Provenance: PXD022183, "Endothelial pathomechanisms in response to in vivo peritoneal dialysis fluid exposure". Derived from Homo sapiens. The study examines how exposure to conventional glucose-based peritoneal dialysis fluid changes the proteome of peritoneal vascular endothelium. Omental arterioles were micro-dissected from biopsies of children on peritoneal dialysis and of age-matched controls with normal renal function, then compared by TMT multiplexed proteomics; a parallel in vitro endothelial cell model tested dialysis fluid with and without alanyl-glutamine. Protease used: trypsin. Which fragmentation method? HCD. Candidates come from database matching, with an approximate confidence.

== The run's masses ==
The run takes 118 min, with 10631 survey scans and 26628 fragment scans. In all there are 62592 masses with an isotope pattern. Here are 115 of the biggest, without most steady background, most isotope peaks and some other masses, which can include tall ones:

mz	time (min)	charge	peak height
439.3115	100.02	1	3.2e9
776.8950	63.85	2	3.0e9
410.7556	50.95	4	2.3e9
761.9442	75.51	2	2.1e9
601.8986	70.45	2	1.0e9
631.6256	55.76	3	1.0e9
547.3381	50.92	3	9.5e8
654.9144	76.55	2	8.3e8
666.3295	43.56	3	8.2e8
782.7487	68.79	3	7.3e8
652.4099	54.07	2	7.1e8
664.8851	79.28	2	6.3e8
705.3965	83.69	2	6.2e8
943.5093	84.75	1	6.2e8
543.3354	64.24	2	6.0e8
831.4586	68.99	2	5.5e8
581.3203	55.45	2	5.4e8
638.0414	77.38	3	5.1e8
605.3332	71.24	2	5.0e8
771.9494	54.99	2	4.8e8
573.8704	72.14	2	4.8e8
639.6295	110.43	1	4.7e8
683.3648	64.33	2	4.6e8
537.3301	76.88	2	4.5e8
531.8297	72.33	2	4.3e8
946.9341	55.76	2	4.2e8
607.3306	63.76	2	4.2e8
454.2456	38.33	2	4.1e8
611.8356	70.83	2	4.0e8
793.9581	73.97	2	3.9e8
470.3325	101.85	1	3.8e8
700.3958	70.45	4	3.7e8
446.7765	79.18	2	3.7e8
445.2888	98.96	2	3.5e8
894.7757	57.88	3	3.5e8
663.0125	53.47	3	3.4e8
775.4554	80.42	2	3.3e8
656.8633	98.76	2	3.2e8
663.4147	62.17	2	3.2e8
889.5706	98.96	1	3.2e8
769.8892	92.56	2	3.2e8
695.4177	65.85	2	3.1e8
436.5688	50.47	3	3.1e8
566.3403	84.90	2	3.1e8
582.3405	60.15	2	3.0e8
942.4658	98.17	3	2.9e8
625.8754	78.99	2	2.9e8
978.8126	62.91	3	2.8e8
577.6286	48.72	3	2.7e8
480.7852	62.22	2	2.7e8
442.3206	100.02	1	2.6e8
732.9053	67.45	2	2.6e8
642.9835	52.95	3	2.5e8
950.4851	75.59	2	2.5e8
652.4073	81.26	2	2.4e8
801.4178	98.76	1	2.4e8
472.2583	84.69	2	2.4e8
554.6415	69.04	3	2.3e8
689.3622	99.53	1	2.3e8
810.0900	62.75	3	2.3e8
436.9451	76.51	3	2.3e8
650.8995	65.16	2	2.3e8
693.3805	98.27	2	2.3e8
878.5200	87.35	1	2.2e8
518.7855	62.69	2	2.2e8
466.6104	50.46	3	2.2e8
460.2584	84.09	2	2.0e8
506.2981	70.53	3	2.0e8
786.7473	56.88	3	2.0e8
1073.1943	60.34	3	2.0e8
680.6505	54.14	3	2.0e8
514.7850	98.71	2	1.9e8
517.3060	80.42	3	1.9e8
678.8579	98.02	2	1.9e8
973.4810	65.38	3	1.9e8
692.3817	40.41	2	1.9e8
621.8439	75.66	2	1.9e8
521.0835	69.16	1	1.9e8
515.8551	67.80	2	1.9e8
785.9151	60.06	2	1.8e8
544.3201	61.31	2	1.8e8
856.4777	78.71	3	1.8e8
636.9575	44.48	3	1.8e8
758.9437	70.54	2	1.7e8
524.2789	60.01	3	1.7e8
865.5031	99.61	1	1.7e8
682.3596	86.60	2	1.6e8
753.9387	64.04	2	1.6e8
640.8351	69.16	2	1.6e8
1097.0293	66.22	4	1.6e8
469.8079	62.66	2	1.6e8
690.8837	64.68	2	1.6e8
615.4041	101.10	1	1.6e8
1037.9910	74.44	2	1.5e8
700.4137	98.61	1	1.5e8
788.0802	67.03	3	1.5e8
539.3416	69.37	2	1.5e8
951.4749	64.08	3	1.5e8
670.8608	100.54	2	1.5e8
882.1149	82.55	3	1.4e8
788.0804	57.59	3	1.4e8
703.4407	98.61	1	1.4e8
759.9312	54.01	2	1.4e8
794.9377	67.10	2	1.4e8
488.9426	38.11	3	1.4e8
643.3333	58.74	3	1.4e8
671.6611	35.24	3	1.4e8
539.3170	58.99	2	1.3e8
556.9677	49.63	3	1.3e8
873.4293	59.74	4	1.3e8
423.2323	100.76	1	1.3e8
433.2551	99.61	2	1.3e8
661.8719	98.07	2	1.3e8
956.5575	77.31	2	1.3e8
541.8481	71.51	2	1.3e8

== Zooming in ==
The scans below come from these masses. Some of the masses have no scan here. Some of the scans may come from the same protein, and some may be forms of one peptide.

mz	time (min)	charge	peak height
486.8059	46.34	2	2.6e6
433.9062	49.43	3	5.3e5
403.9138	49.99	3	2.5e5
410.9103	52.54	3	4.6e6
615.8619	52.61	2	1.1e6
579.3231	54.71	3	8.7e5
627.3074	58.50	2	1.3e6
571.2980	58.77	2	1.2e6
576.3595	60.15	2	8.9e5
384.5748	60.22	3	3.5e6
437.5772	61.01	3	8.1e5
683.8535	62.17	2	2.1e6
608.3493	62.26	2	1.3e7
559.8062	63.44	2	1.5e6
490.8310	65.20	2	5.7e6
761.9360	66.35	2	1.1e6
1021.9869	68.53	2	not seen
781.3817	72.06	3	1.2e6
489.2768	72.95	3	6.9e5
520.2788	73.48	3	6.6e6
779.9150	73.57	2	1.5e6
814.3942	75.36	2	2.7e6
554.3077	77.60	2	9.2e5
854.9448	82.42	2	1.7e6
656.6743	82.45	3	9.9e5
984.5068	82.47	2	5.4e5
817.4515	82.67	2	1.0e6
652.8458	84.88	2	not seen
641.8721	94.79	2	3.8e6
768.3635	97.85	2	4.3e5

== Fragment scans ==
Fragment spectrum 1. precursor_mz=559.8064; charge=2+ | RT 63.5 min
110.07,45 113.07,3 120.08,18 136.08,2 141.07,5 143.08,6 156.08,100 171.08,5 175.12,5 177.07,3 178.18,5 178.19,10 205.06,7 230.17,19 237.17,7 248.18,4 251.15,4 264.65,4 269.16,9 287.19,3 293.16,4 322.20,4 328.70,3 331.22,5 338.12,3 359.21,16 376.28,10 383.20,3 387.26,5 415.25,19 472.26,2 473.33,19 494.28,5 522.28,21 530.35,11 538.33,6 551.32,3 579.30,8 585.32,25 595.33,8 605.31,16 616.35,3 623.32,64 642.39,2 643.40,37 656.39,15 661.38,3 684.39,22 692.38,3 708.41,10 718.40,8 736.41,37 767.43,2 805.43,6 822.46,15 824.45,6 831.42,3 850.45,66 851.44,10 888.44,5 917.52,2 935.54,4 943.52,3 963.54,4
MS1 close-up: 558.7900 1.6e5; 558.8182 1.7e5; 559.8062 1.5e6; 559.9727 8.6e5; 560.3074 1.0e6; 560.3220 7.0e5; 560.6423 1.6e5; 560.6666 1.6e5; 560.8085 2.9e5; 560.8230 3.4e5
ID: [TMT6plex]-EYTINIH, probability 98%
Protein: Large ribosomal subunit protein eL31 (RPL31, P62899)
Labelled peaks: y(1)+ at 156.08 | y(2)+ at 269.16 | y(3)+ at 383.20 | b(1)+ at 359.21 | b(2)+ at 522.28 | b(3)+ at 623.32 | b(4)+ at 736.41 | b(5)+ at 850.45 | b(6)+ at 963.54 | y(2)-H2O+ at 251.15 | b(3)-H2O+ at 605.31 | b(4)-H2O+ at 718.40 | a(1)+ at 331.22 | a(2)+ at 494.28 | a(3)+ at 595.33 | a(4)+ at 708.41 | a(5)+ at 822.46 | a(6)+ at 935.54 | H immonium at 110.07 | Y immonium at 136.08 | whole tag at 230.17

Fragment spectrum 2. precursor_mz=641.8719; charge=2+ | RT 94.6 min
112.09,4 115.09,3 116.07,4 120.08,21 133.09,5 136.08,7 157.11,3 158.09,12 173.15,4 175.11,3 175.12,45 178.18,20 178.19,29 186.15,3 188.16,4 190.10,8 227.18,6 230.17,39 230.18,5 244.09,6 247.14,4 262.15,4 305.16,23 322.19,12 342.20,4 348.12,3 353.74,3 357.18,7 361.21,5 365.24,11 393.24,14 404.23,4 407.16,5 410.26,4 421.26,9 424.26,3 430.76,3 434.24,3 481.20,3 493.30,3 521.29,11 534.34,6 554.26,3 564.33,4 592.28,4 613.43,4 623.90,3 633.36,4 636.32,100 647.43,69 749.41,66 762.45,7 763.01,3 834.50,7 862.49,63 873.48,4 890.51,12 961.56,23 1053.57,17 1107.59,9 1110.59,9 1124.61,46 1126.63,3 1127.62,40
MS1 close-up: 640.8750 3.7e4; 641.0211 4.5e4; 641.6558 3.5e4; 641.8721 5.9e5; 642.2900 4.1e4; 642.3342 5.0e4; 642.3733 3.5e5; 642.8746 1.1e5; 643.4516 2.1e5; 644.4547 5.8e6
ID: [TMT6plex]-YQDILVFR, probability 99%
Protein: Spermidine synthase (SRM, P19623)
Labelled peaks: y(1)+ at 175.12 | y(2)+ at 322.19 | y(3)+ at 421.26 | y(4)+ at 534.34 | y(5)+ at 647.43 | y(6)+ at 762.45 | y(7)+ at 890.51 | b(1)+ at 393.24 | b(2)+ at 521.29 | b(3)+ at 636.32 | b(4)+ at 749.41 | b(5)+ at 862.49 | b(6)+ at 961.56 | y(1)-H2O+ at 157.11 | y(1)-NH3+ at 158.09 | y(2)-NH3+ at 305.16 | y(3)-NH3+ at 404.23 | y(7)-NH3+ at 873.48 | a(1)+ at 365.24 | a(2)+ at 493.30 | a(5)+ at 834.50 | parent-NH3++ at 633.36 | IL internal at 227.18 | QD internal at 244.09 | VF internal at 247.14 | DIL internal at 342.20 | QDI internal at 357.18 | R-NH3 immonium at 112.09 | F immonium at 120.08 | Y immonium at 136.08 | whole tag at 230.17

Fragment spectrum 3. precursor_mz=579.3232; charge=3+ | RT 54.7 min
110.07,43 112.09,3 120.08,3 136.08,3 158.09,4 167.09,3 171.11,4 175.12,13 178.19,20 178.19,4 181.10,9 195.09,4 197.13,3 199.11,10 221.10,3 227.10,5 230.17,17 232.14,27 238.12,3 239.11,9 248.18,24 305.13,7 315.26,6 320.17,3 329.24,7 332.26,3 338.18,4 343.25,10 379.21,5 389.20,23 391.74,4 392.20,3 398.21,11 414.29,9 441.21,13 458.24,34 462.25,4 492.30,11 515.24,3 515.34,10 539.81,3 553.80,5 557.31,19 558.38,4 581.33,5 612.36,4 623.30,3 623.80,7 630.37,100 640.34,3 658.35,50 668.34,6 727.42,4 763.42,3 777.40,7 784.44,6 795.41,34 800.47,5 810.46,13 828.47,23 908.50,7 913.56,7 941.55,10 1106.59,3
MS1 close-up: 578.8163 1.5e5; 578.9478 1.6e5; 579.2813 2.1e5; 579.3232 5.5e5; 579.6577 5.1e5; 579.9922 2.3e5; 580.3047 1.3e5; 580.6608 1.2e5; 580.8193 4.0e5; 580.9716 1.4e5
ID: [TMT6plex]-IATDPTIHTVPEGR, probability 99%
Protein: Alpha-1,2-mannosyltransferase ALG9 (ALG9, Q9H6U8)
Labelled peaks: y(1)+ at 175.12 | y(2)+ at 232.14 | y(3)++ at 181.10 | y(4)+ at 458.24 | y(5)+ at 557.31 | y(6)+ at 658.35 | y(7)+ at 795.41 | y(7)++ at 398.21 | y(8)+ at 908.50 | y(10)+ at 1106.59 | y(10)++ at 553.80 | b(1)+ at 343.25 | b(2)+ at 414.29 | b(3)+ at 515.34 | b(4)+ at 630.37 | b(5)+ at 727.42 | b(6)+ at 828.47 | b(7)+ at 941.55 | b(8)++ at 539.81 | y(1)-NH3+ at 158.09 | y(4)-NH3+ at 441.21 | y(6)-H2O+ at 640.34 | y(7)-H2O+ at 777.40 | y(7)-H2O++ at 389.20 | b(4)-H2O+ at 612.36 | b(6)-H2O+ at 810.46 | b(9)-H2O++ at 581.33 | a(1)+ at 315.26 | a(6)+ at 800.47 | a(7)+ at 913.56 | PT-CO internal at 171.11 | VP internal at 197.13 | PT internal at 199.11 | HT-H2O internal at 221.10 | PE internal at 227.10 | HT internal at 239.11 | HTV-H2O internal at 320.17 | HTV internal at 338.18 | H immonium at 110.07 | R-NH3 immonium at 112.09 | whole tag at 230.17

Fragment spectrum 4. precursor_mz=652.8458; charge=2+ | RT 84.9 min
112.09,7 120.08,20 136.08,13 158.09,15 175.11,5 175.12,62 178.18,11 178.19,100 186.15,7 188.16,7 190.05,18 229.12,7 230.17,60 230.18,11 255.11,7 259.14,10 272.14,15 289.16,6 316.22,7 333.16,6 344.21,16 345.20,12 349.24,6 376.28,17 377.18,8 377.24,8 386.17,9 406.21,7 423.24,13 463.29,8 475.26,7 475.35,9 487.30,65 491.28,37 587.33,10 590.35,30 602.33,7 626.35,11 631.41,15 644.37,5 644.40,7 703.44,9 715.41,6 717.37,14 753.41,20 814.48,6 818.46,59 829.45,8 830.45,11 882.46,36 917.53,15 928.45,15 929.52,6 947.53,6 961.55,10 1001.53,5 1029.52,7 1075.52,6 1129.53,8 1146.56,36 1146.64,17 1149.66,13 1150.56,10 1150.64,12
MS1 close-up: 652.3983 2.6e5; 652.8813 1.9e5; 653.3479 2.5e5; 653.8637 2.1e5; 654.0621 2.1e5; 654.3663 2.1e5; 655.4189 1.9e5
ID: [TMT6plex]-FNYVEFTR, probability 98%
Protein: Myosin regulatory light polypeptide 9 (MYL9, P24844)
Labelled peaks: y(1)+ at 175.12 | y(3)+ at 423.24 | y(7)+ at 928.45 | b(1)+ at 377.24 | b(2)+ at 491.28 | b(4)+ at 753.41 | b(5)+ at 882.46 | b(6)+ at 1029.52 | y(1)-NH3+ at 158.09 | y(2)-NH3+ at 259.14 | y(3)-NH3+ at 406.21 | a(1)+ at 349.24 | a(2)+ at 463.29 | a(3)+ at 626.35 | a(6)+ at 1001.53 | NYV internal at 377.18 | R-NH3 immonium at 112.09 | F immonium at 120.08 | Y immonium at 136.08 | whole tag at 230.17

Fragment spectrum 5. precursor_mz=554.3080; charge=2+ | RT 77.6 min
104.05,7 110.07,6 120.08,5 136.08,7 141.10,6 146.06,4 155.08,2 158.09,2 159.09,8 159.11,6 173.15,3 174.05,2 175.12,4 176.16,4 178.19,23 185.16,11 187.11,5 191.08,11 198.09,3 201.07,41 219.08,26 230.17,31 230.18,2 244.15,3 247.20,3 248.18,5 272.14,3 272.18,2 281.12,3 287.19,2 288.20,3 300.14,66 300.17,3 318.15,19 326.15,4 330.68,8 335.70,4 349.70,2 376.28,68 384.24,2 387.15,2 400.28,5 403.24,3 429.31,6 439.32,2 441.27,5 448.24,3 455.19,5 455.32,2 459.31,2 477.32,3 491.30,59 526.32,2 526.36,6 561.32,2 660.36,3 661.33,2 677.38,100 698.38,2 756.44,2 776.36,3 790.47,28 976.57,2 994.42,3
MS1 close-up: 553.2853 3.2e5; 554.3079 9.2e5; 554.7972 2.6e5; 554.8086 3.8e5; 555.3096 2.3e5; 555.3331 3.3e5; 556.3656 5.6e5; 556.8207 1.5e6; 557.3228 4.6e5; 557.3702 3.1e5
ID: MSVIWDK[TMT6plex], probability 99%
Protein: Dihydropyrimidinase-related protein 2 (DPYSL2, Q16555) (or a close relative)
Labelled peaks: y(1)+ at 376.28 | y(2)+ at 491.30 | y(3)+ at 677.38 | y(4)+ at 790.47 | y(6)+ at 976.57 | b(2)+ at 219.08 | b(3)+ at 318.15 | y(3)-NH3+ at 660.36 | b(2)-H2O+ at 201.07 | b(3)-H2O+ at 300.14 | a(2)+ at 191.08 | SV-CO internal at 159.11 | SV internal at 187.11 | IW-CO internal at 272.18 | IW internal at 300.17 | M immonium at 104.05 | W immonium at 159.09 | whole tag at 230.17

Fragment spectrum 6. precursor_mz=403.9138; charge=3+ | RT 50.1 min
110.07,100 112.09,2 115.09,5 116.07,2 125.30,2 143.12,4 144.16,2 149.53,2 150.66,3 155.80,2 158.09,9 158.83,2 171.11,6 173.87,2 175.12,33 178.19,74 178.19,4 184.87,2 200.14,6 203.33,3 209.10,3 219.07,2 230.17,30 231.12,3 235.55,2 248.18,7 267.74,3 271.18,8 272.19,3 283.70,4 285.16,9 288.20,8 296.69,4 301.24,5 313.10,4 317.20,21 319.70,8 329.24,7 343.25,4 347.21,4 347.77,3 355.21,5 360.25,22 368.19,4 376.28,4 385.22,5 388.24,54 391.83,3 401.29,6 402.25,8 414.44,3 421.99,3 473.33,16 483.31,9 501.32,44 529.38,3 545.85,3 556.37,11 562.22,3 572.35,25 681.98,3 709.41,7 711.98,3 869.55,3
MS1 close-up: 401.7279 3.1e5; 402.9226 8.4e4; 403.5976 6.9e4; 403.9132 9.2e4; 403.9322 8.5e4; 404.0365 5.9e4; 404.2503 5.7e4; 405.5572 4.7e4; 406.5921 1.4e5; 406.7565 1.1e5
ID: [TMT6plex]-SAIHAVNLR, probability 99%
Protein: Protein flightless-1 homolog (FLII, Q13045)
Labelled peaks: y(1)+ at 175.12 | y(2)+ at 288.20 | y(3)+ at 402.25 | y(5)+ at 572.35 | b(1)+ at 317.20 | b(2)+ at 388.24 | b(3)+ at 501.32 | b(4)++ at 319.70 | b(5)++ at 355.21 | y(1)-NH3+ at 158.09 | y(2)-NH3+ at 271.18 | y(3)-NH3+ at 385.22 | b(3)-H2O+ at 483.31 | a(2)+ at 360.25 | a(3)+ at 473.33 | AV-CO internal at 143.12 | AV internal at 171.11 | HA internal at 209.10 | AVN internal at 285.16 | H immonium at 110.07 | R-NH3 immonium at 112.09 | whole tag at 230.17

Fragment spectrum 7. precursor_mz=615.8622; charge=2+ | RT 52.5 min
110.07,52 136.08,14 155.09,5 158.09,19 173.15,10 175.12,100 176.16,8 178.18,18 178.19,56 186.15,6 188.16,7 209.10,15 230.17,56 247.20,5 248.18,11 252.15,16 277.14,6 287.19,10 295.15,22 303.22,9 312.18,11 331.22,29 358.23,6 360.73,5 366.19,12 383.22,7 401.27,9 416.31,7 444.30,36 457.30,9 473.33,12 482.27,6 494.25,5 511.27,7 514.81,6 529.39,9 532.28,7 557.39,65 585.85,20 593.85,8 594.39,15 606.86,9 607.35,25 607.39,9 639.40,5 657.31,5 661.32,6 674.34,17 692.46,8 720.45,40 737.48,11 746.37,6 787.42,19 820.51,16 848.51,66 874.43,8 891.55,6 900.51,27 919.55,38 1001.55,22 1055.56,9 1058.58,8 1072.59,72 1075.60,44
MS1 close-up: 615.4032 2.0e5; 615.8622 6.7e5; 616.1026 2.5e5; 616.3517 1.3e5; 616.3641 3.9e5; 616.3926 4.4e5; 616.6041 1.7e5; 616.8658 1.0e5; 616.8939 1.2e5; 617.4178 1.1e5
ID: [TMT6plex]-TLLYQAHR, probability 99%
Protein: Neutral alpha-glucosidase AB (GANAB, Q14697)
Labelled peaks: y(1)+ at 175.12 | y(2)+ at 312.18 | y(3)+ at 383.22 | y(4)+ at 511.27 | y(5)+ at 674.34 | y(6)+ at 787.42 | y(7)+ at 900.51 | b(1)+ at 331.22 | b(2)+ at 444.30 | b(3)+ at 557.39 | b(4)+ at 720.45 | b(5)+ at 848.51 | b(6)+ at 919.55 | y(1)-NH3+ at 158.09 | y(2)-NH3+ at 295.15 | y(3)-NH3+ at 366.19 | y(4)-NH3+ at 494.25 | y(5)-NH3+ at 657.31 | a(1)+ at 303.22 | a(2)+ at 416.31 | a(3)+ at 529.39 | a(4)+ at 692.46 | a(5)+ at 820.51 | a(6)+ at 891.55 | parent-H2O++ at 606.86 | parent-NH3++ at 607.35 | AH internal at 209.10 | H immonium at 110.07 | Y immonium at 136.08 | whole tag at 230.17

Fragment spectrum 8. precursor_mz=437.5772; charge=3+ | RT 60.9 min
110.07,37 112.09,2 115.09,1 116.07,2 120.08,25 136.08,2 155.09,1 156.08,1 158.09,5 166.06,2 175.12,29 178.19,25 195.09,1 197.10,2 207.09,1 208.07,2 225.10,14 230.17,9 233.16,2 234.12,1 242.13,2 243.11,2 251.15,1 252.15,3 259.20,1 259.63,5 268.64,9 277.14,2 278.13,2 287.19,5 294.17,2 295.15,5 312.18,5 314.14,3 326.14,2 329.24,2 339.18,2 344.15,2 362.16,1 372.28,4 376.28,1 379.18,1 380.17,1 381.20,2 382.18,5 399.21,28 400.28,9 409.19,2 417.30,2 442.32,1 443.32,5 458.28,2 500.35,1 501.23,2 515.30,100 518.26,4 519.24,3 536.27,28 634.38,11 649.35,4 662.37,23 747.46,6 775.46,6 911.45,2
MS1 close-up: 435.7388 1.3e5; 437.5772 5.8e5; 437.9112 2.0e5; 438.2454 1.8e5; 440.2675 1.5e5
ID: [TMT6plex]-GLDFLHSHR, probability 99%
Protein: Cyclin-dependent kinase 6 (CDK6, Q00534)
Labelled peaks: y(1)+ at 175.12 | y(2)+ at 312.18 | y(3)+ at 399.21 | y(4)+ at 536.27 | y(4)++ at 268.64 | y(5)+ at 649.35 | y(7)+ at 911.45 | b(1)+ at 287.19 | b(2)+ at 400.28 | b(3)+ at 515.30 | b(4)+ at 662.37 | b(5)+ at 775.46 | y(1)-NH3+ at 158.09 | y(2)-H2O+ at 294.17 | y(2)-NH3+ at 295.15 | y(3)-H2O+ at 381.20 | y(3)-NH3+ at 382.18 | y(4)-H2O+ at 518.26 | y(4)-NH3+ at 519.24 | y(4)-H2O++ at 259.63 | a(1)+ at 259.20 | a(2)+ at 372.28 | a(4)+ at 634.38 | a(5)+ at 747.46 | HS-CO internal at 197.10 | HS-H2O internal at 207.09 | HS internal at 225.10 | LH internal at 251.15 | HSH-H2O internal at 344.15 | HSH internal at 362.16 | H immonium at 110.07 | R-NH3 immonium at 112.09 | F immonium at 120.08 | whole tag at 230.17

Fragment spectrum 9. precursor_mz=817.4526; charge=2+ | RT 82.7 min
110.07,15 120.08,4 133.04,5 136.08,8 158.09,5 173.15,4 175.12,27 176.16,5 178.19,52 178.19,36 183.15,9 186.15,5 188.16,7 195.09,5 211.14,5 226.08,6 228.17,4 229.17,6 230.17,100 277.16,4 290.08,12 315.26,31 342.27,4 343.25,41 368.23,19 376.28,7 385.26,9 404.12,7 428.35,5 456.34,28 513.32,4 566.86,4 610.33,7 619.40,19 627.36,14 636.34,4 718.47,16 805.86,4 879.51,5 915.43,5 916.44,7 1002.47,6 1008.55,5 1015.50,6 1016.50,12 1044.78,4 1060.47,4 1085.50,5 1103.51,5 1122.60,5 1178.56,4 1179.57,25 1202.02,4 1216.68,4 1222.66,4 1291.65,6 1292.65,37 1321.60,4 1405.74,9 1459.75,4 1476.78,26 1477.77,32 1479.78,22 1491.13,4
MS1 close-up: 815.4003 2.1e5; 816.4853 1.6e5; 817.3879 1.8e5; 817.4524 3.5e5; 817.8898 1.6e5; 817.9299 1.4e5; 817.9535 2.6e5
ID: [TMT6plex]-ILYVC[Carbamidomethyl]ENQPLR, probability 99%
Protein: Schlafen family member 11 (SLFN11, Q7Z7L1) (or a close relative)
Labelled peaks: y(1)+ at 175.12 | y(3)+ at 385.26 | y(4)+ at 513.32 | y(5)+ at 627.36 | y(7)+ at 916.44 | y(8)+ at 1015.50 | y(9)+ at 1178.56 | y(10)+ at 1291.65 | b(1)+ at 343.25 | b(2)+ at 456.34 | b(3)+ at 619.40 | b(4)+ at 718.47 | y(1)-NH3+ at 158.09 | y(3)-NH3+ at 368.23 | y(5)-NH3+ at 610.33 | a(1)+ at 315.26 | a(2)+ at 428.35 | C[Carbamidomethyl]EN internal at 404.12 | C(cam) immonium at 133.04 | Y immonium at 136.08 | whole tag at 230.17

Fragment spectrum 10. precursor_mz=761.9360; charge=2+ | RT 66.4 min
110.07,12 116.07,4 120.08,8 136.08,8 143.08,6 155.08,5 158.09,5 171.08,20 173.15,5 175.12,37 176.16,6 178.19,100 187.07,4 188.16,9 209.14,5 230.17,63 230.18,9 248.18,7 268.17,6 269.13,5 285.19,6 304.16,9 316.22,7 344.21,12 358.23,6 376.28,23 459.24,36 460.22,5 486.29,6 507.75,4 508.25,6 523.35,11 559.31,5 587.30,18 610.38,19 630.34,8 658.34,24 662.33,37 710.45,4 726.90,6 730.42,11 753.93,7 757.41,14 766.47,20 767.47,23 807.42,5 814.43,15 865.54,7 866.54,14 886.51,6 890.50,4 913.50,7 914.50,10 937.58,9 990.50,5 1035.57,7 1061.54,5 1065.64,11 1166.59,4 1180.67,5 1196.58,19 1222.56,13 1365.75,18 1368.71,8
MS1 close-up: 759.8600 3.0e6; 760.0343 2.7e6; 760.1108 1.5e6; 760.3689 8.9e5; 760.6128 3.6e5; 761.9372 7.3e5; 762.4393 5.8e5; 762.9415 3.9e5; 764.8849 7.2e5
ID: [TMT6plex]-NDQAVGVSFK[TMT6plex], probability 99%
Protein: Synemin (SYNM, O15061)
Labelled peaks: y(1)+ at 376.28 | y(2)+ at 523.35 | y(3)+ at 610.38 | y(5)+ at 766.47 | y(6)+ at 865.54 | b(1)+ at 344.21 | b(2)+ at 459.24 | b(3)+ at 587.30 | b(4)+ at 658.34 | b(5)+ at 757.41 | b(6)+ at 814.43 | b(7)+ at 913.50 | a(1)+ at 316.22 | a(3)+ at 559.31 | a(4)+ at 630.34 | F immonium at 120.08 | whole tag at 230.17

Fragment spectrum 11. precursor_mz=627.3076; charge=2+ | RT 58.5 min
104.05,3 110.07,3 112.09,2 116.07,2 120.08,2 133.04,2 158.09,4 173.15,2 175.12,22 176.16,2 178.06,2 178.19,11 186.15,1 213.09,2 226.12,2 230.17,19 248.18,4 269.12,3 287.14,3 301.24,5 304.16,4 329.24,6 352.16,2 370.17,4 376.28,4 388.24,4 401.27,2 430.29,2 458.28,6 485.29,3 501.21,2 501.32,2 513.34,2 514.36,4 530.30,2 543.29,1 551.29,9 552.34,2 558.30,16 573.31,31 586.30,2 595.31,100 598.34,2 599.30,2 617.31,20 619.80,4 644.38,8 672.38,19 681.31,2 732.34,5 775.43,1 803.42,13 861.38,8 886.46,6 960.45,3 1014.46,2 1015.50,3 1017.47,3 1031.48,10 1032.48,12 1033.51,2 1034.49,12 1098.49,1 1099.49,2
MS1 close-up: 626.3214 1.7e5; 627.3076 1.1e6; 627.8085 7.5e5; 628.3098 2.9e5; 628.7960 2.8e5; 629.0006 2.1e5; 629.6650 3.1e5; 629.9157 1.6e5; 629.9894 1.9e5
ID: [TMT6plex]-VEDVMM[Oxidation]ER, probability 90% / [TMT6plex]-VEDVM[Oxidation]MER, probability 10%
Same sequence; the site is what is uncertain.
Protein: Laminin subunit beta-1 (LAMB1, P07942)
Labelled peaks (top candidate): y(1)+ at 175.12 | y(2)+ at 304.16 | y(5)+ at 681.31 | b(1)+ at 329.24 | b(2)+ at 458.28 | b(3)+ at 573.31 | b(4)+ at 672.38 | b(5)+ at 803.42 | y(1)-NH3+ at 158.09 | y(2)-NH3+ at 287.14 | y(5)-CH4SO+ at 617.31 | y(6)-CH4SO+ at 732.34 | y(7)-CH4SO+ at 861.38 | b(6)-CH4SO+ at 886.46 | b(7)-CH4SO+ at 1015.50 | a(1)+ at 301.24 | a(2)+ at 430.29 | a(4)+ at 644.38 | a(5)+ at 775.43 | parent-CH4SO++ at 595.31 | M immonium at 104.05 | R-NH3 immonium at 112.09 | whole tag at 230.17

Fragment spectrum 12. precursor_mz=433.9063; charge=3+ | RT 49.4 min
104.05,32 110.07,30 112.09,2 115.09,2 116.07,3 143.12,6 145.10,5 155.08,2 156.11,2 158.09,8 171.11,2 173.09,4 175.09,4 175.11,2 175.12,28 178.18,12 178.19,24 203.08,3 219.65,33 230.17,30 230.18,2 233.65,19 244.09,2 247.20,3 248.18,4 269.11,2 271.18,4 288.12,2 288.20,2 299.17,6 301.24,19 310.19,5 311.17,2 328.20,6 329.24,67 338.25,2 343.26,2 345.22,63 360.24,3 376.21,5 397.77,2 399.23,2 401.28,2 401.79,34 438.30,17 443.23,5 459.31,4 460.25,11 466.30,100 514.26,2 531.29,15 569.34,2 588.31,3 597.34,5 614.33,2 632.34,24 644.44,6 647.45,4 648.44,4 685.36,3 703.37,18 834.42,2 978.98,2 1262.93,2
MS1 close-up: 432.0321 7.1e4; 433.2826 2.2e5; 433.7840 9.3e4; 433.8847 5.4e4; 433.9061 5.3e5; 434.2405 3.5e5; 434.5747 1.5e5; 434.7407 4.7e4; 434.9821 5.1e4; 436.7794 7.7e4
ID: [TMT6plex]-VHMATADGLR, probability 99%
Protein: Neutral alpha-glucosidase AB (GANAB, Q14697)
Labelled peaks: y(1)+ at 175.12 | y(2)+ at 288.20 | y(3)+ at 345.22 | y(4)+ at 460.25 | y(5)+ at 531.29 | y(6)+ at 632.34 | y(7)+ at 703.37 | y(8)+ at 834.42 | b(1)+ at 329.24 | b(2)+ at 466.30 | b(2)++ at 233.65 | b(3)+ at 597.34 | b(3)++ at 299.17 | y(1)-NH3+ at 158.09 | y(2)-NH3+ at 271.18 | y(3)-NH3+ at 328.20 | y(4)-NH3+ at 443.23 | y(5)-NH3+ at 514.26 | y(6)-H2O+ at 614.33 | y(7)-H2O+ at 685.36 | b(5)-H2O++ at 376.21 | a(1)+ at 301.24 | a(2)+ at 438.30 | a(3)+ at 569.34 | GL-CO internal at 143.12 | AT-CO internal at 145.10 | AT-H2O internal at 155.08 | GL internal at 171.11 | AT internal at 173.09 | MA-CO internal at 175.09 | MA internal at 203.08 | ADG internal at 244.09 | HM internal at 269.11 | TAD internal at 288.12 | M immonium at 104.05 | H immonium at 110.07 | R-NH3 immonium at 112.09 | whole tag at 230.17

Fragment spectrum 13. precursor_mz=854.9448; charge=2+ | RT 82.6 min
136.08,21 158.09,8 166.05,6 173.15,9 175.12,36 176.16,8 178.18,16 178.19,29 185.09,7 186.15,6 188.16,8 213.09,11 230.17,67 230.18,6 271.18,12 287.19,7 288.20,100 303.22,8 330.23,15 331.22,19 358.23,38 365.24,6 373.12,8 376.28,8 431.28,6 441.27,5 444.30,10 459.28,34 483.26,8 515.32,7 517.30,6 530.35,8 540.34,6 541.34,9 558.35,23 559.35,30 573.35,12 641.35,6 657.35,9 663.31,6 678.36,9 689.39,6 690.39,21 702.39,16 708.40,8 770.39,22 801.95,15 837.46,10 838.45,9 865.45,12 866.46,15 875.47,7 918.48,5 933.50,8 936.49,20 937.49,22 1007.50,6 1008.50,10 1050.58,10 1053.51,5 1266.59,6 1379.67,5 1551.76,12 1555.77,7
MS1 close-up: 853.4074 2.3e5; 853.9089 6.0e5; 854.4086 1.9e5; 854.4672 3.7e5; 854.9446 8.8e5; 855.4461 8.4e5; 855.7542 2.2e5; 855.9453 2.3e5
ID: [TMT6plex]-TIEEYAIC[Carbamidomethyl]PDLR, probability 99%
Protein: Phosphoglucomutase-like protein 5 (PGM5, Q15124)
Labelled peaks: y(1)+ at 175.12 | y(2)+ at 288.20 | y(8)+ at 1007.50 | b(1)+ at 331.22 | b(2)+ at 444.30 | b(3)+ at 573.35 | b(4)+ at 702.39 | b(5)+ at 865.45 | b(6)+ at 936.49 | y(1)-NH3+ at 158.09 | y(2)-NH3+ at 271.18 | y(4)-NH3+ at 483.26 | b(6)-H2O+ at 918.48 | a(1)+ at 303.22 | a(5)+ at 837.46 | C[Carbamidomethyl]PD internal at 373.12 | Y immonium at 136.08 | whole tag at 230.17 | b(6)+ M+1 at 937.49

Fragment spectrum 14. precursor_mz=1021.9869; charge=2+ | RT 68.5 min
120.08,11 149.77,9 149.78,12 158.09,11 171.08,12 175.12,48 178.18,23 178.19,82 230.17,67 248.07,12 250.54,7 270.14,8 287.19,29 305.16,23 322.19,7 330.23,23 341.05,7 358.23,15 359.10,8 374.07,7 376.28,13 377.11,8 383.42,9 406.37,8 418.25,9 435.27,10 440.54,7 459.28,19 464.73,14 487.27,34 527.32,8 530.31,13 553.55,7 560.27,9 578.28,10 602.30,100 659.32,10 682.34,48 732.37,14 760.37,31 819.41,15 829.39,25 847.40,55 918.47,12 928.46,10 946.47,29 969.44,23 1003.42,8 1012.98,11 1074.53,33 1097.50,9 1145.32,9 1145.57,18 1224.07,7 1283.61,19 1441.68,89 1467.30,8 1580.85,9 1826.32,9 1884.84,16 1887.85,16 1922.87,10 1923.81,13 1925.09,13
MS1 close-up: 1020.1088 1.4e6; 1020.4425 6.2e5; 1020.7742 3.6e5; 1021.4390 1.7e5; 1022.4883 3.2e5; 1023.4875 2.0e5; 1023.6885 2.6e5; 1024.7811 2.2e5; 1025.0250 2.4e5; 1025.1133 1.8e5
ID: [TMT6plex]-GAEDGTSVQASESC[Carbamidomethyl]LFR, probability 99%
Protein: NPC intracellular cholesterol transporter 1 (NPC1, O15118)
Labelled peaks: y(1)+ at 175.12 | y(2)+ at 322.19 | y(3)+ at 435.27 | y(5)+ at 682.34 | y(8)+ at 969.44 | y(9)+ at 1097.50 | y(11)+ at 1283.61 | y(13)+ at 1441.68 | b(1)+ at 287.19 | b(2)+ at 358.23 | b(3)+ at 487.27 | b(4)+ at 602.30 | b(5)+ at 659.32 | b(6)+ at 760.37 | b(7)+ at 847.40 | b(8)+ at 946.47 | b(9)+ at 1074.53 | b(10)+ at 1145.57 | y(1)-NH3+ at 158.09 | y(2)-NH3+ at 305.16 | y(3)-NH3+ at 418.25 | y(4)-NH3+ at 578.28 | b(7)-H2O+ at 829.39 | b(8)-H2O+ at 928.46 | a(2)+ at 330.23 | a(3)+ at 459.28 | a(6)+ at 732.37 | a(7)+ at 819.41 | a(8)+ at 918.47 | parent-H2O++ at 1012.98 | SC[Carbamidomethyl] internal at 248.07 | ESC[Carbamidomethyl]-H2O internal at 359.10 | ESC[Carbamidomethyl] internal at 377.11 | F immonium at 120.08 | whole tag at 230.17

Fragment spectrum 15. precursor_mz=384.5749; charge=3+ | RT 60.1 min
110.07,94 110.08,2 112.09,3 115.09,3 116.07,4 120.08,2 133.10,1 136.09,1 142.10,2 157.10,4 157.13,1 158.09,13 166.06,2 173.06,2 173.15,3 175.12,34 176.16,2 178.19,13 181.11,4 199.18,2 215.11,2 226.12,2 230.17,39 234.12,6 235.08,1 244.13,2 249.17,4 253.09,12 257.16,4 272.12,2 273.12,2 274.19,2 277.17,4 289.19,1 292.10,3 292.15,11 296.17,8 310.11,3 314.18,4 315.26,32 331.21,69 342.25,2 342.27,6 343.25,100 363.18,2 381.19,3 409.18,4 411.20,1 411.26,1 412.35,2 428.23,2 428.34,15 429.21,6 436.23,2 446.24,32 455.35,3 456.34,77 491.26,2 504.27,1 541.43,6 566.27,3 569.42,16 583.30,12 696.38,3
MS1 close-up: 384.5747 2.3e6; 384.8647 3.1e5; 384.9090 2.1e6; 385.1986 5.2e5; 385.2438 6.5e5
ID: [TMT6plex]-LLIHDGVR, probability 99%
Protein: Phospholysine phosphohistidine inorganic pyrophosphate phosphatase (LHPP, Q9H008)
Labelled peaks: y(1)+ at 175.12 | y(2)+ at 274.19 | y(3)+ at 331.21 | y(4)+ at 446.24 | y(5)+ at 583.30 | y(5)++ at 292.15 | y(6)+ at 696.38 | b(1)+ at 343.25 | b(2)+ at 456.34 | b(3)+ at 569.42 | b(5)++ at 411.26 | y(1)-NH3+ at 158.09 | y(2)-NH3+ at 257.16 | y(3)-NH3+ at 314.18 | y(4)-H2O+ at 428.23 | y(4)-NH3+ at 429.21 | y(5)-NH3+ at 566.27 | a(1)+ at 315.26 | a(2)+ at 428.34 | a(3)+ at 541.43 | GV internal at 157.10 | DG internal at 173.06 | HD internal at 253.09 | DGV internal at 272.12 | HDG internal at 310.11 | HDGV internal at 409.18 | H immonium at 110.07 | R-NH3 immonium at 112.09 | whole tag at 230.17

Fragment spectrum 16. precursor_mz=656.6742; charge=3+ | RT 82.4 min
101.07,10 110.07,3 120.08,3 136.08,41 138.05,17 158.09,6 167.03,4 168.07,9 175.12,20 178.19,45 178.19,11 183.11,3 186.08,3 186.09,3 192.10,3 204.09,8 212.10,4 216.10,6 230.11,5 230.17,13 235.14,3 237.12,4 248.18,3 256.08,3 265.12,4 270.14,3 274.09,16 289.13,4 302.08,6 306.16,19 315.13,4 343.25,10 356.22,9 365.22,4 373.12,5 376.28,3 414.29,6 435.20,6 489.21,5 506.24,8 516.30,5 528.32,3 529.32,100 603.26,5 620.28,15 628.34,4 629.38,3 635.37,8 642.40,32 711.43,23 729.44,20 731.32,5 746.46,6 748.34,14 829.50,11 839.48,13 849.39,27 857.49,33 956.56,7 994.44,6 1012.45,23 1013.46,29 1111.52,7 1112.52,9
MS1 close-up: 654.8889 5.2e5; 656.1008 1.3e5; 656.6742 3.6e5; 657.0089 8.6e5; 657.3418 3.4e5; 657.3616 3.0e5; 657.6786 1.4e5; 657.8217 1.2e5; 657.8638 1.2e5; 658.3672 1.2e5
ID: [TMT6plex]-IADISQVYTQNAEMR, probability 99%
Protein: Proteasome subunit alpha type-6 (PSMA6, P60900)
Labelled peaks: y(1)+ at 175.12 | y(2)+ at 306.16 | y(3)+ at 435.20 | y(4)+ at 506.24 | y(5)+ at 620.28 | y(6)+ at 748.34 | y(7)+ at 849.39 | y(8)+ at 1012.45 | y(9)+ at 1111.52 | b(1)+ at 343.25 | b(2)+ at 414.29 | b(3)+ at 529.32 | b(4)+ at 642.40 | b(5)+ at 729.44 | b(6)+ at 857.49 | b(7)+ at 956.56 | y(1)-NH3+ at 158.09 | y(2)-NH3+ at 289.13 | y(4)-NH3+ at 489.21 | y(5)-NH3+ at 603.26 | y(6)-NH3+ at 731.32 | y(8)-H2O+ at 994.44 | b(5)-H2O+ at 711.43 | b(6)-H2O+ at 839.48 | a(6)+ at 829.50 | NA internal at 186.09 | TQ-H2O internal at 212.10 | SQ internal at 216.10 | TQ internal at 230.11 | YT-CO internal at 237.12 | YT internal at 265.12 | NAE internal at 315.13 | Q immonium at 101.07 | Y immonium at 136.08 | whole tag at 230.17 | y(8)+ M+1 at 1013.46 | y(9)+ M+1 at 1112.52

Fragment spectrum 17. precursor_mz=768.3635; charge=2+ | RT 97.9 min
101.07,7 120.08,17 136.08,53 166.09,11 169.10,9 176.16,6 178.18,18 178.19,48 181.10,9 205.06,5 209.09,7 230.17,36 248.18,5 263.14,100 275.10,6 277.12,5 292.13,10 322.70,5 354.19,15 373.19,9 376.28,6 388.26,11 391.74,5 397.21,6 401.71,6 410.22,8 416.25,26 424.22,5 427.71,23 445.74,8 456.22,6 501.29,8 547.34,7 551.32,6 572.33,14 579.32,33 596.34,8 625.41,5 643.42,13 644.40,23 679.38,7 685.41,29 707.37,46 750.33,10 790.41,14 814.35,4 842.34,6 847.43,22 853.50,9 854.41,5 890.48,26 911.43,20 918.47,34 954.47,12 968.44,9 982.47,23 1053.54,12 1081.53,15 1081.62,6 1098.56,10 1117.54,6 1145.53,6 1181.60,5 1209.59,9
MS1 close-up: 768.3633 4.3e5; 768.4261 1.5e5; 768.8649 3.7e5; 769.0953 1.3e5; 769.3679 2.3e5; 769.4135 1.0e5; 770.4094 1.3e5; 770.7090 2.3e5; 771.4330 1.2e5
ID: [TMT6plex]-WYQM[Oxidation]GAYQPF, probability 99%
Protein: Neutral alpha-glucosidase AB (GANAB, Q14697)
Labelled peaks: y(1)+ at 166.09 | y(2)+ at 263.14 | b(1)+ at 416.25 | b(2)+ at 579.32 | b(3)+ at 707.37 | b(4)+ at 854.41 | b(5)+ at 911.43 | b(6)+ at 982.47 | b(7)+ at 1145.53 | y(3)-H2O+ at 373.19 | b(4)-CH4SO+ at 790.41 | b(5)-CH4SO+ at 847.43 | b(6)-CH4SO+ at 918.47 | b(7)-CH4SO+ at 1081.53 | b(8)-CH4SO+ at 1209.59 | a(1)+ at 388.26 | a(2)+ at 551.32 | a(3)+ at 679.38 | a(6)+ at 954.47 | a(7)+ at 1117.54 | GAY internal at 292.13 | Q immonium at 101.07 | F immonium at 120.08 | Y immonium at 136.08 | whole tag at 230.17

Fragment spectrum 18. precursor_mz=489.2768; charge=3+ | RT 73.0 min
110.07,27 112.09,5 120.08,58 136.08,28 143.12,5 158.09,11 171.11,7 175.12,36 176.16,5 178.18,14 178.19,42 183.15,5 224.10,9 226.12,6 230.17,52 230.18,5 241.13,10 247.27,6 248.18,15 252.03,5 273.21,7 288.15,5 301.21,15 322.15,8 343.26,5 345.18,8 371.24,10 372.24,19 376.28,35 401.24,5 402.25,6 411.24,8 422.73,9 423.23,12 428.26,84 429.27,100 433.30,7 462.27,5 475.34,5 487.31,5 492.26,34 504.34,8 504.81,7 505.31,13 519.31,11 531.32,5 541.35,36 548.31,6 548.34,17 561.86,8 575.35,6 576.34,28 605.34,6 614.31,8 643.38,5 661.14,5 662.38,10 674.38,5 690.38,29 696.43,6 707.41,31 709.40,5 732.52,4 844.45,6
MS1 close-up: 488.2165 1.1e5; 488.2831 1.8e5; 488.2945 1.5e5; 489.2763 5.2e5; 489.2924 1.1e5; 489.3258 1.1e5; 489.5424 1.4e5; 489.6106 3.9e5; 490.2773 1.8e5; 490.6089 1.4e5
ID: no peptide assigned

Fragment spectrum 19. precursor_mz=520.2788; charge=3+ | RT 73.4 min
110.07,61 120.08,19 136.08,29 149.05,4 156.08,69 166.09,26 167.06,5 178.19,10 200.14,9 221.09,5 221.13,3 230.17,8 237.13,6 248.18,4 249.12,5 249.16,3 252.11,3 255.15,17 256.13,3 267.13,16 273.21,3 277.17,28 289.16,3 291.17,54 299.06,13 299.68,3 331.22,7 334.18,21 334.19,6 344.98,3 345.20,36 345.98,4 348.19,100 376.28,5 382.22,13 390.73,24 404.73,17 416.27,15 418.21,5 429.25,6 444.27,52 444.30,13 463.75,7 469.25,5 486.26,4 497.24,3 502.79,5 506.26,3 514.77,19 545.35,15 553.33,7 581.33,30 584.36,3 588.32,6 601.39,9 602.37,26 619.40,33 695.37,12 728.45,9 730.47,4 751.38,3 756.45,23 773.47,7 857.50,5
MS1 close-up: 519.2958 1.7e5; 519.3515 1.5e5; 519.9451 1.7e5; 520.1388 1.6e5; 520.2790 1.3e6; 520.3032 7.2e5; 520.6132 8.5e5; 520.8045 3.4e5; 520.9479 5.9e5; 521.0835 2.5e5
ID: [TMT6plex]-DVHNIYGLYVH, probability 99%
Protein: Neutral alpha-glucosidase AB (GANAB, Q14697)
Labelled peaks: y(1)+ at 156.08 | y(2)+ at 255.15 | y(3)+ at 418.21 | y(5)+ at 588.32 | y(6)+ at 751.38 | b(1)+ at 345.20 | b(2)+ at 444.27 | b(3)+ at 581.33 | b(3)++ at 291.17 | b(4)+ at 695.37 | b(4)++ at 348.19 | b(5)++ at 404.73 | b(6)++ at 486.26 | b(7)++ at 514.77 | y(2)-H2O+ at 237.13 | b(7)-NH3++ at 506.26 | a(2)+ at 416.27 | a(3)+ at 553.33 | YG internal at 221.09 | HN internal at 252.11 | IYG internal at 334.18 | YGLY internal at 497.24 | H immonium at 110.07 | Y immonium at 136.08 | whole tag at 230.17

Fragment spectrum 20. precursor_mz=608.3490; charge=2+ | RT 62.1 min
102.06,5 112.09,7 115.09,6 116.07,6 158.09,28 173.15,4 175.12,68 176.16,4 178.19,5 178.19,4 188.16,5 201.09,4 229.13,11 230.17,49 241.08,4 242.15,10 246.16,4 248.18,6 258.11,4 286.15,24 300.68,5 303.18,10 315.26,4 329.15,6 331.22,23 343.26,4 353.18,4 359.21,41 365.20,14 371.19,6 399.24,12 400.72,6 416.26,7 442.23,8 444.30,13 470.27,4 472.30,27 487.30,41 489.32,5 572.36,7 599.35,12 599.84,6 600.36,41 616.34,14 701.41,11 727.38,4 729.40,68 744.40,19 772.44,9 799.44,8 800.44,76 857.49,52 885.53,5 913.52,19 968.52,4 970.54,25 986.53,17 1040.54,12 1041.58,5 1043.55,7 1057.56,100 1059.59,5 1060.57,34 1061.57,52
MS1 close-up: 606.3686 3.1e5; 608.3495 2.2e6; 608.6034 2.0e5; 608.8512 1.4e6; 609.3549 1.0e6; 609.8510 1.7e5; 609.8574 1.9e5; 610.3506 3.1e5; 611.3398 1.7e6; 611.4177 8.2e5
ID: [TMT6plex]-ELQEALGAR, probability 99%
Protein: Synemin (SYNM, O15061)
Labelled peaks: y(1)+ at 175.12 | y(2)+ at 246.16 | y(3)+ at 303.18 | y(4)+ at 416.26 | y(5)+ at 487.30 | y(6)+ at 616.34 | y(7)+ at 744.40 | y(8)+ at 857.49 | b(1)+ at 359.21 | b(2)+ at 472.30 | b(3)+ at 600.36 | b(4)+ at 729.40 | b(5)+ at 800.44 | b(6)+ at 913.52 | b(7)+ at 970.54 | b(8)+ at 1041.58 | y(1)-NH3+ at 158.09 | y(2)-NH3+ at 229.13 | y(3)-NH3+ at 286.15 | y(4)-NH3+ at 399.24 | y(5)-NH3+ at 470.27 | y(7)-NH3+ at 727.38 | a(1)+ at 331.22 | a(2)+ at 444.30 | a(3)+ at 572.36 | a(4)+ at 701.41 | a(5)+ at 772.44 | a(6)+ at 885.53 | parent-H2O++ at 599.35 | parent-NH3++ at 599.84 | EA internal at 201.09 | LQ internal at 242.15 | QE internal at 258.11 | QEA internal at 329.15 | LQE-H2O internal at 353.18 | LQE internal at 371.19 | LQEA internal at 442.23 | E immonium at 102.06 | R-NH3 immonium at 112.09 | whole tag at 230.17

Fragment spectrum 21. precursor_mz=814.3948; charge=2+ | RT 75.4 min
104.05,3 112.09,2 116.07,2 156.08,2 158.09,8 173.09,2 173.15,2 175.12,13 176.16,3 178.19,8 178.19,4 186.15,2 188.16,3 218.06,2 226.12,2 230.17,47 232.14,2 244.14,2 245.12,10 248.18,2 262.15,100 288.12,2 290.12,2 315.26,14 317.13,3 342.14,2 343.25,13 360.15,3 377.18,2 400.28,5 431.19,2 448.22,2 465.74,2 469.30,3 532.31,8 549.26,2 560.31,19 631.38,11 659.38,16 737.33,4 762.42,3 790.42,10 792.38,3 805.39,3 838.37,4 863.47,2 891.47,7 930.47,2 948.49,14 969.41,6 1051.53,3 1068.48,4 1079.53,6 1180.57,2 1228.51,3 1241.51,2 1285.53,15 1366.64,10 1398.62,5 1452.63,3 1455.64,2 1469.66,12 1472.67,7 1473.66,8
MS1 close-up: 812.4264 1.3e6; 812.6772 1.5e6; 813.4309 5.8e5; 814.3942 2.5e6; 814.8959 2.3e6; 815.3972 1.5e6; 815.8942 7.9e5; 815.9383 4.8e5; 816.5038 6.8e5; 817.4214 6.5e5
ID: [TMT6plex]-IGC[Carbamidomethyl]VMTGMTADSR, probability 99%
Protein: Proteasome subunit alpha type-6 (PSMA6, P60900)
Labelled peaks: y(1)+ at 175.12 | y(2)+ at 262.15 | y(3)+ at 377.18 | y(4)+ at 448.22 | y(5)+ at 549.26 | y(7)+ at 737.33 | y(8)+ at 838.37 | y(9)+ at 969.41 | y(10)+ at 1068.48 | y(11)+ at 1228.51 | y(12)+ at 1285.53 | b(1)+ at 343.25 | b(2)+ at 400.28 | b(3)+ at 560.31 | b(4)+ at 659.38 | b(5)+ at 790.42 | b(6)+ at 891.47 | b(7)+ at 948.49 | b(8)+ at 1079.53 | b(9)+ at 1180.57 | b(11)+ at 1366.64 | y(1)-NH3+ at 158.09 | y(2)-H2O+ at 244.14 | y(2)-NH3+ at 245.12 | y(3)-NH3+ at 360.15 | y(4)-NH3+ at 431.19 | b(7)-H2O+ at 930.47 | a(1)+ at 315.26 | a(3)+ at 532.31 | a(4)+ at 631.38 | a(5)+ at 762.42 | a(6)+ at 863.47 | a(8)+ at 1051.53 | parent-H2O++ at 805.39 | TA internal at 173.09 | GC[Carbamidomethyl] internal at 218.06 | TAD internal at 288.12 | MTG internal at 290.12 | GC[Carbamidomethyl]V internal at 317.13 | M immonium at 104.05 | R-NH3 immonium at 112.09 | whole tag at 230.17

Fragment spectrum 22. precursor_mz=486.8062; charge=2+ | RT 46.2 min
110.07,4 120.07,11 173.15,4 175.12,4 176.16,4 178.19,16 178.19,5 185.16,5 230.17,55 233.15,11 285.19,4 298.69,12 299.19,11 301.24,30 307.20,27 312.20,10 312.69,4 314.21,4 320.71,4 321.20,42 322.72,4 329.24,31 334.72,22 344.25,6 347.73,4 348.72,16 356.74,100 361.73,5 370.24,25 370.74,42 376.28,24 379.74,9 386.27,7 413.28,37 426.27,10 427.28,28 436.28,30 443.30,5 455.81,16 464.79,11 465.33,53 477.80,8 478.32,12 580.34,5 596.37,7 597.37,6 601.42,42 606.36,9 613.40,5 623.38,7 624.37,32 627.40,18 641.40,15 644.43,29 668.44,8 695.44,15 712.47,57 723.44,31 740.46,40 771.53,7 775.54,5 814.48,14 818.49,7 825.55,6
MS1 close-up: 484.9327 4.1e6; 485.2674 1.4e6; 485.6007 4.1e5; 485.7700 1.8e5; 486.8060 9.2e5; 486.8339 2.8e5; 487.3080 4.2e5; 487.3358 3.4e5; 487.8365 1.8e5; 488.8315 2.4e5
ID: [TMT6plex]-RGPTVIT, probability 90%
Protein: Phosphoglucomutase-like protein 5 (PGM5, Q15124)
Labelled peaks: y(1)+ at 120.07 | y(2)+ at 233.15 | b(1)+ at 386.27 | b(2)+ at 443.30 | b(4)+ at 641.40 | b(4)++ at 321.20 | b(5)+ at 740.46 | b(5)++ at 370.74 | b(6)++ at 427.28 | y(3)-H2O+ at 314.21 | b(2)-NH3+ at 426.27 | b(4)-H2O+ at 623.38 | b(4)-NH3+ at 624.37 | b(4)-H2O++ at 312.20 | b(4)-NH3++ at 312.69 | b(5)-NH3+ at 723.44 | b(5)-H2O++ at 361.73 | a(4)+ at 613.40 | a(5)+ at 712.47 | parent-H2O++ at 477.80 | whole tag at 230.17

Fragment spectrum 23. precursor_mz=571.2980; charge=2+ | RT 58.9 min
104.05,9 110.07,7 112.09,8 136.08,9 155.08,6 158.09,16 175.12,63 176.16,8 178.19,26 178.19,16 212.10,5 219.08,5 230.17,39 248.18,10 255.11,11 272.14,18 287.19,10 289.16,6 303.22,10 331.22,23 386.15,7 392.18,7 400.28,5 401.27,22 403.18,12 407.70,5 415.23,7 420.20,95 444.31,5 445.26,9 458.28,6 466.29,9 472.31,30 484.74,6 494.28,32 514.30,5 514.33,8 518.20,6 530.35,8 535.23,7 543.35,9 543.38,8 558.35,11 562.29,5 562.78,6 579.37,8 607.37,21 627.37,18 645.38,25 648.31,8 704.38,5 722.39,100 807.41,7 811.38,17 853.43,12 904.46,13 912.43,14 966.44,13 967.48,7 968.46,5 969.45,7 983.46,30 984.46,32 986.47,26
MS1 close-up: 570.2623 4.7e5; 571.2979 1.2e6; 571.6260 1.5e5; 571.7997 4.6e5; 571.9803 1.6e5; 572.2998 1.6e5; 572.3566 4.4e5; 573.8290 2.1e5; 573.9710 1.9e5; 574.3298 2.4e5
ID: [TMT6plex]-TYLDMNR, probability 99%
Protein: Vacuolar protein sorting-associated protein 18 homolog (VPS18, Q9P253)
Labelled peaks: y(1)+ at 175.12 | y(2)+ at 289.16 | y(3)+ at 420.20 | y(4)+ at 535.23 | y(5)+ at 648.31 | y(6)+ at 811.38 | b(1)+ at 331.22 | b(2)+ at 494.28 | b(3)+ at 607.37 | b(4)+ at 722.39 | b(5)+ at 853.43 | b(6)+ at 967.48 | y(1)-NH3+ at 158.09 | y(2)-NH3+ at 272.14 | y(3)-NH3+ at 403.18 | y(4)-NH3+ at 518.20 | b(4)-H2O+ at 704.38 | a(1)+ at 303.22 | a(2)+ at 466.29 | a(3)+ at 579.37 | parent-H2O++ at 562.29 | parent-NH3++ at 562.78 | YLD internal at 392.18 | M immonium at 104.05 | R-NH3 immonium at 112.09 | Y immonium at 136.08 | whole tag at 230.17

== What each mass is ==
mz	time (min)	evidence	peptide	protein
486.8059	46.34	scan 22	[TMT6plex]-RGPTVIT	PGM5
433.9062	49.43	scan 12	[TMT6plex]-VHMATADGLR	GANAB
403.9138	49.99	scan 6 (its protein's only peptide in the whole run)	[TMT6plex]-SAIHAVNLR	FLII (rests on one peptide)
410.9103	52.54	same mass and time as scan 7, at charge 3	[TMT6plex]-TLLYQAHR	GANAB
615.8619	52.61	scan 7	[TMT6plex]-TLLYQAHR	GANAB
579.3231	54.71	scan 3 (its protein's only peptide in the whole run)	[TMT6plex]-IATDPTIHTVPEGR	ALG9 (rests on one peptide)
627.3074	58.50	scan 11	[TMT6plex]-VEDVMM[Oxidation]ER (site uncertain)	LAMB1
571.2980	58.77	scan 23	[TMT6plex]-TYLDMNR	VPS18
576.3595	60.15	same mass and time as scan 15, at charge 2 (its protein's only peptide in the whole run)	[TMT6plex]-LLIHDGVR	LHPP (rests on one peptide)
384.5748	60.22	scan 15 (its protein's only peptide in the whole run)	[TMT6plex]-LLIHDGVR	LHPP (rests on one peptide)
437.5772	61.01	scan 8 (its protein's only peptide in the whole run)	[TMT6plex]-GLDFLHSHR	CDK6 (rests on one peptide)
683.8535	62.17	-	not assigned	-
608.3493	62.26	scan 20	[TMT6plex]-ELQEALGAR	SYNM
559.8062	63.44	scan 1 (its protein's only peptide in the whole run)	[TMT6plex]-EYTINIH	RPL31 (rests on one peptide)
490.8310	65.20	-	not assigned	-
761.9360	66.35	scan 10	[TMT6plex]-NDQAVGVSFK[TMT6plex]	SYNM
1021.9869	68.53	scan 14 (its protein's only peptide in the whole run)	[TMT6plex]-GAEDGTSVQASESC[Carbamidomethyl]LFR	NPC1 (rests on one peptide)
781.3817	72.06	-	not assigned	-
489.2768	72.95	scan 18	not assigned	-
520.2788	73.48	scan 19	[TMT6plex]-DVHNIYGLYVH	GANAB
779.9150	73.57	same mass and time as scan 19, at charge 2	[TMT6plex]-DVHNIYGLYVH	GANAB
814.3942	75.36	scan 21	[TMT6plex]-IGC[Carbamidomethyl]VMTGMTADSR	PSMA6
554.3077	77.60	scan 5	MSVIWDK[TMT6plex]	DPYSL2 (or a close relative)
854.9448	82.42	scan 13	[TMT6plex]-TIEEYAIC[Carbamidomethyl]PDLR	PGM5
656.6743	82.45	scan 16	[TMT6plex]-IADISQVYTQNAEMR	PSMA6
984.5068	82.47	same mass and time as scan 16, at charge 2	[TMT6plex]-IADISQVYTQNAEMR	PSMA6
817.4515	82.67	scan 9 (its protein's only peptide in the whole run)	[TMT6plex]-ILYVC[Carbamidomethyl]ENQPLR	SLFN11 (or a close relative) (rests on one peptide)
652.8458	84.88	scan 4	[TMT6plex]-FNYVEFTR	MYL9
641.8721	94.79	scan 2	[TMT6plex]-YQDILVFR	SRM
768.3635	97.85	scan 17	[TMT6plex]-WYQM[Oxidation]GAYQPF	GANAB

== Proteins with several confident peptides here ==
- Scans 7, 12, 17 and 19: 4 peptides of Neutral alpha-glucosidase AB (GANAB, Q14697). These scans cover residues 570-588, 663-672 and 713-720 of its 944 residues.
- Scans 10 and 20: 2 peptides of Synemin (SYNM, O15061). These scans cover residues 119-127 and 1497-1506 of its 1565 residues.
- Scans 13 and 22: 2 peptides of Phosphoglucomutase-like protein 5 (PGM5, Q15124). These scans cover residues 158-169 and 561-567 of its 567 residues.
- Scans 16 and 21: 2 peptides of Proteasome subunit alpha type-6 (PSMA6, P60900). These scans cover residues 76-88 and 118-132 of its 246 residues.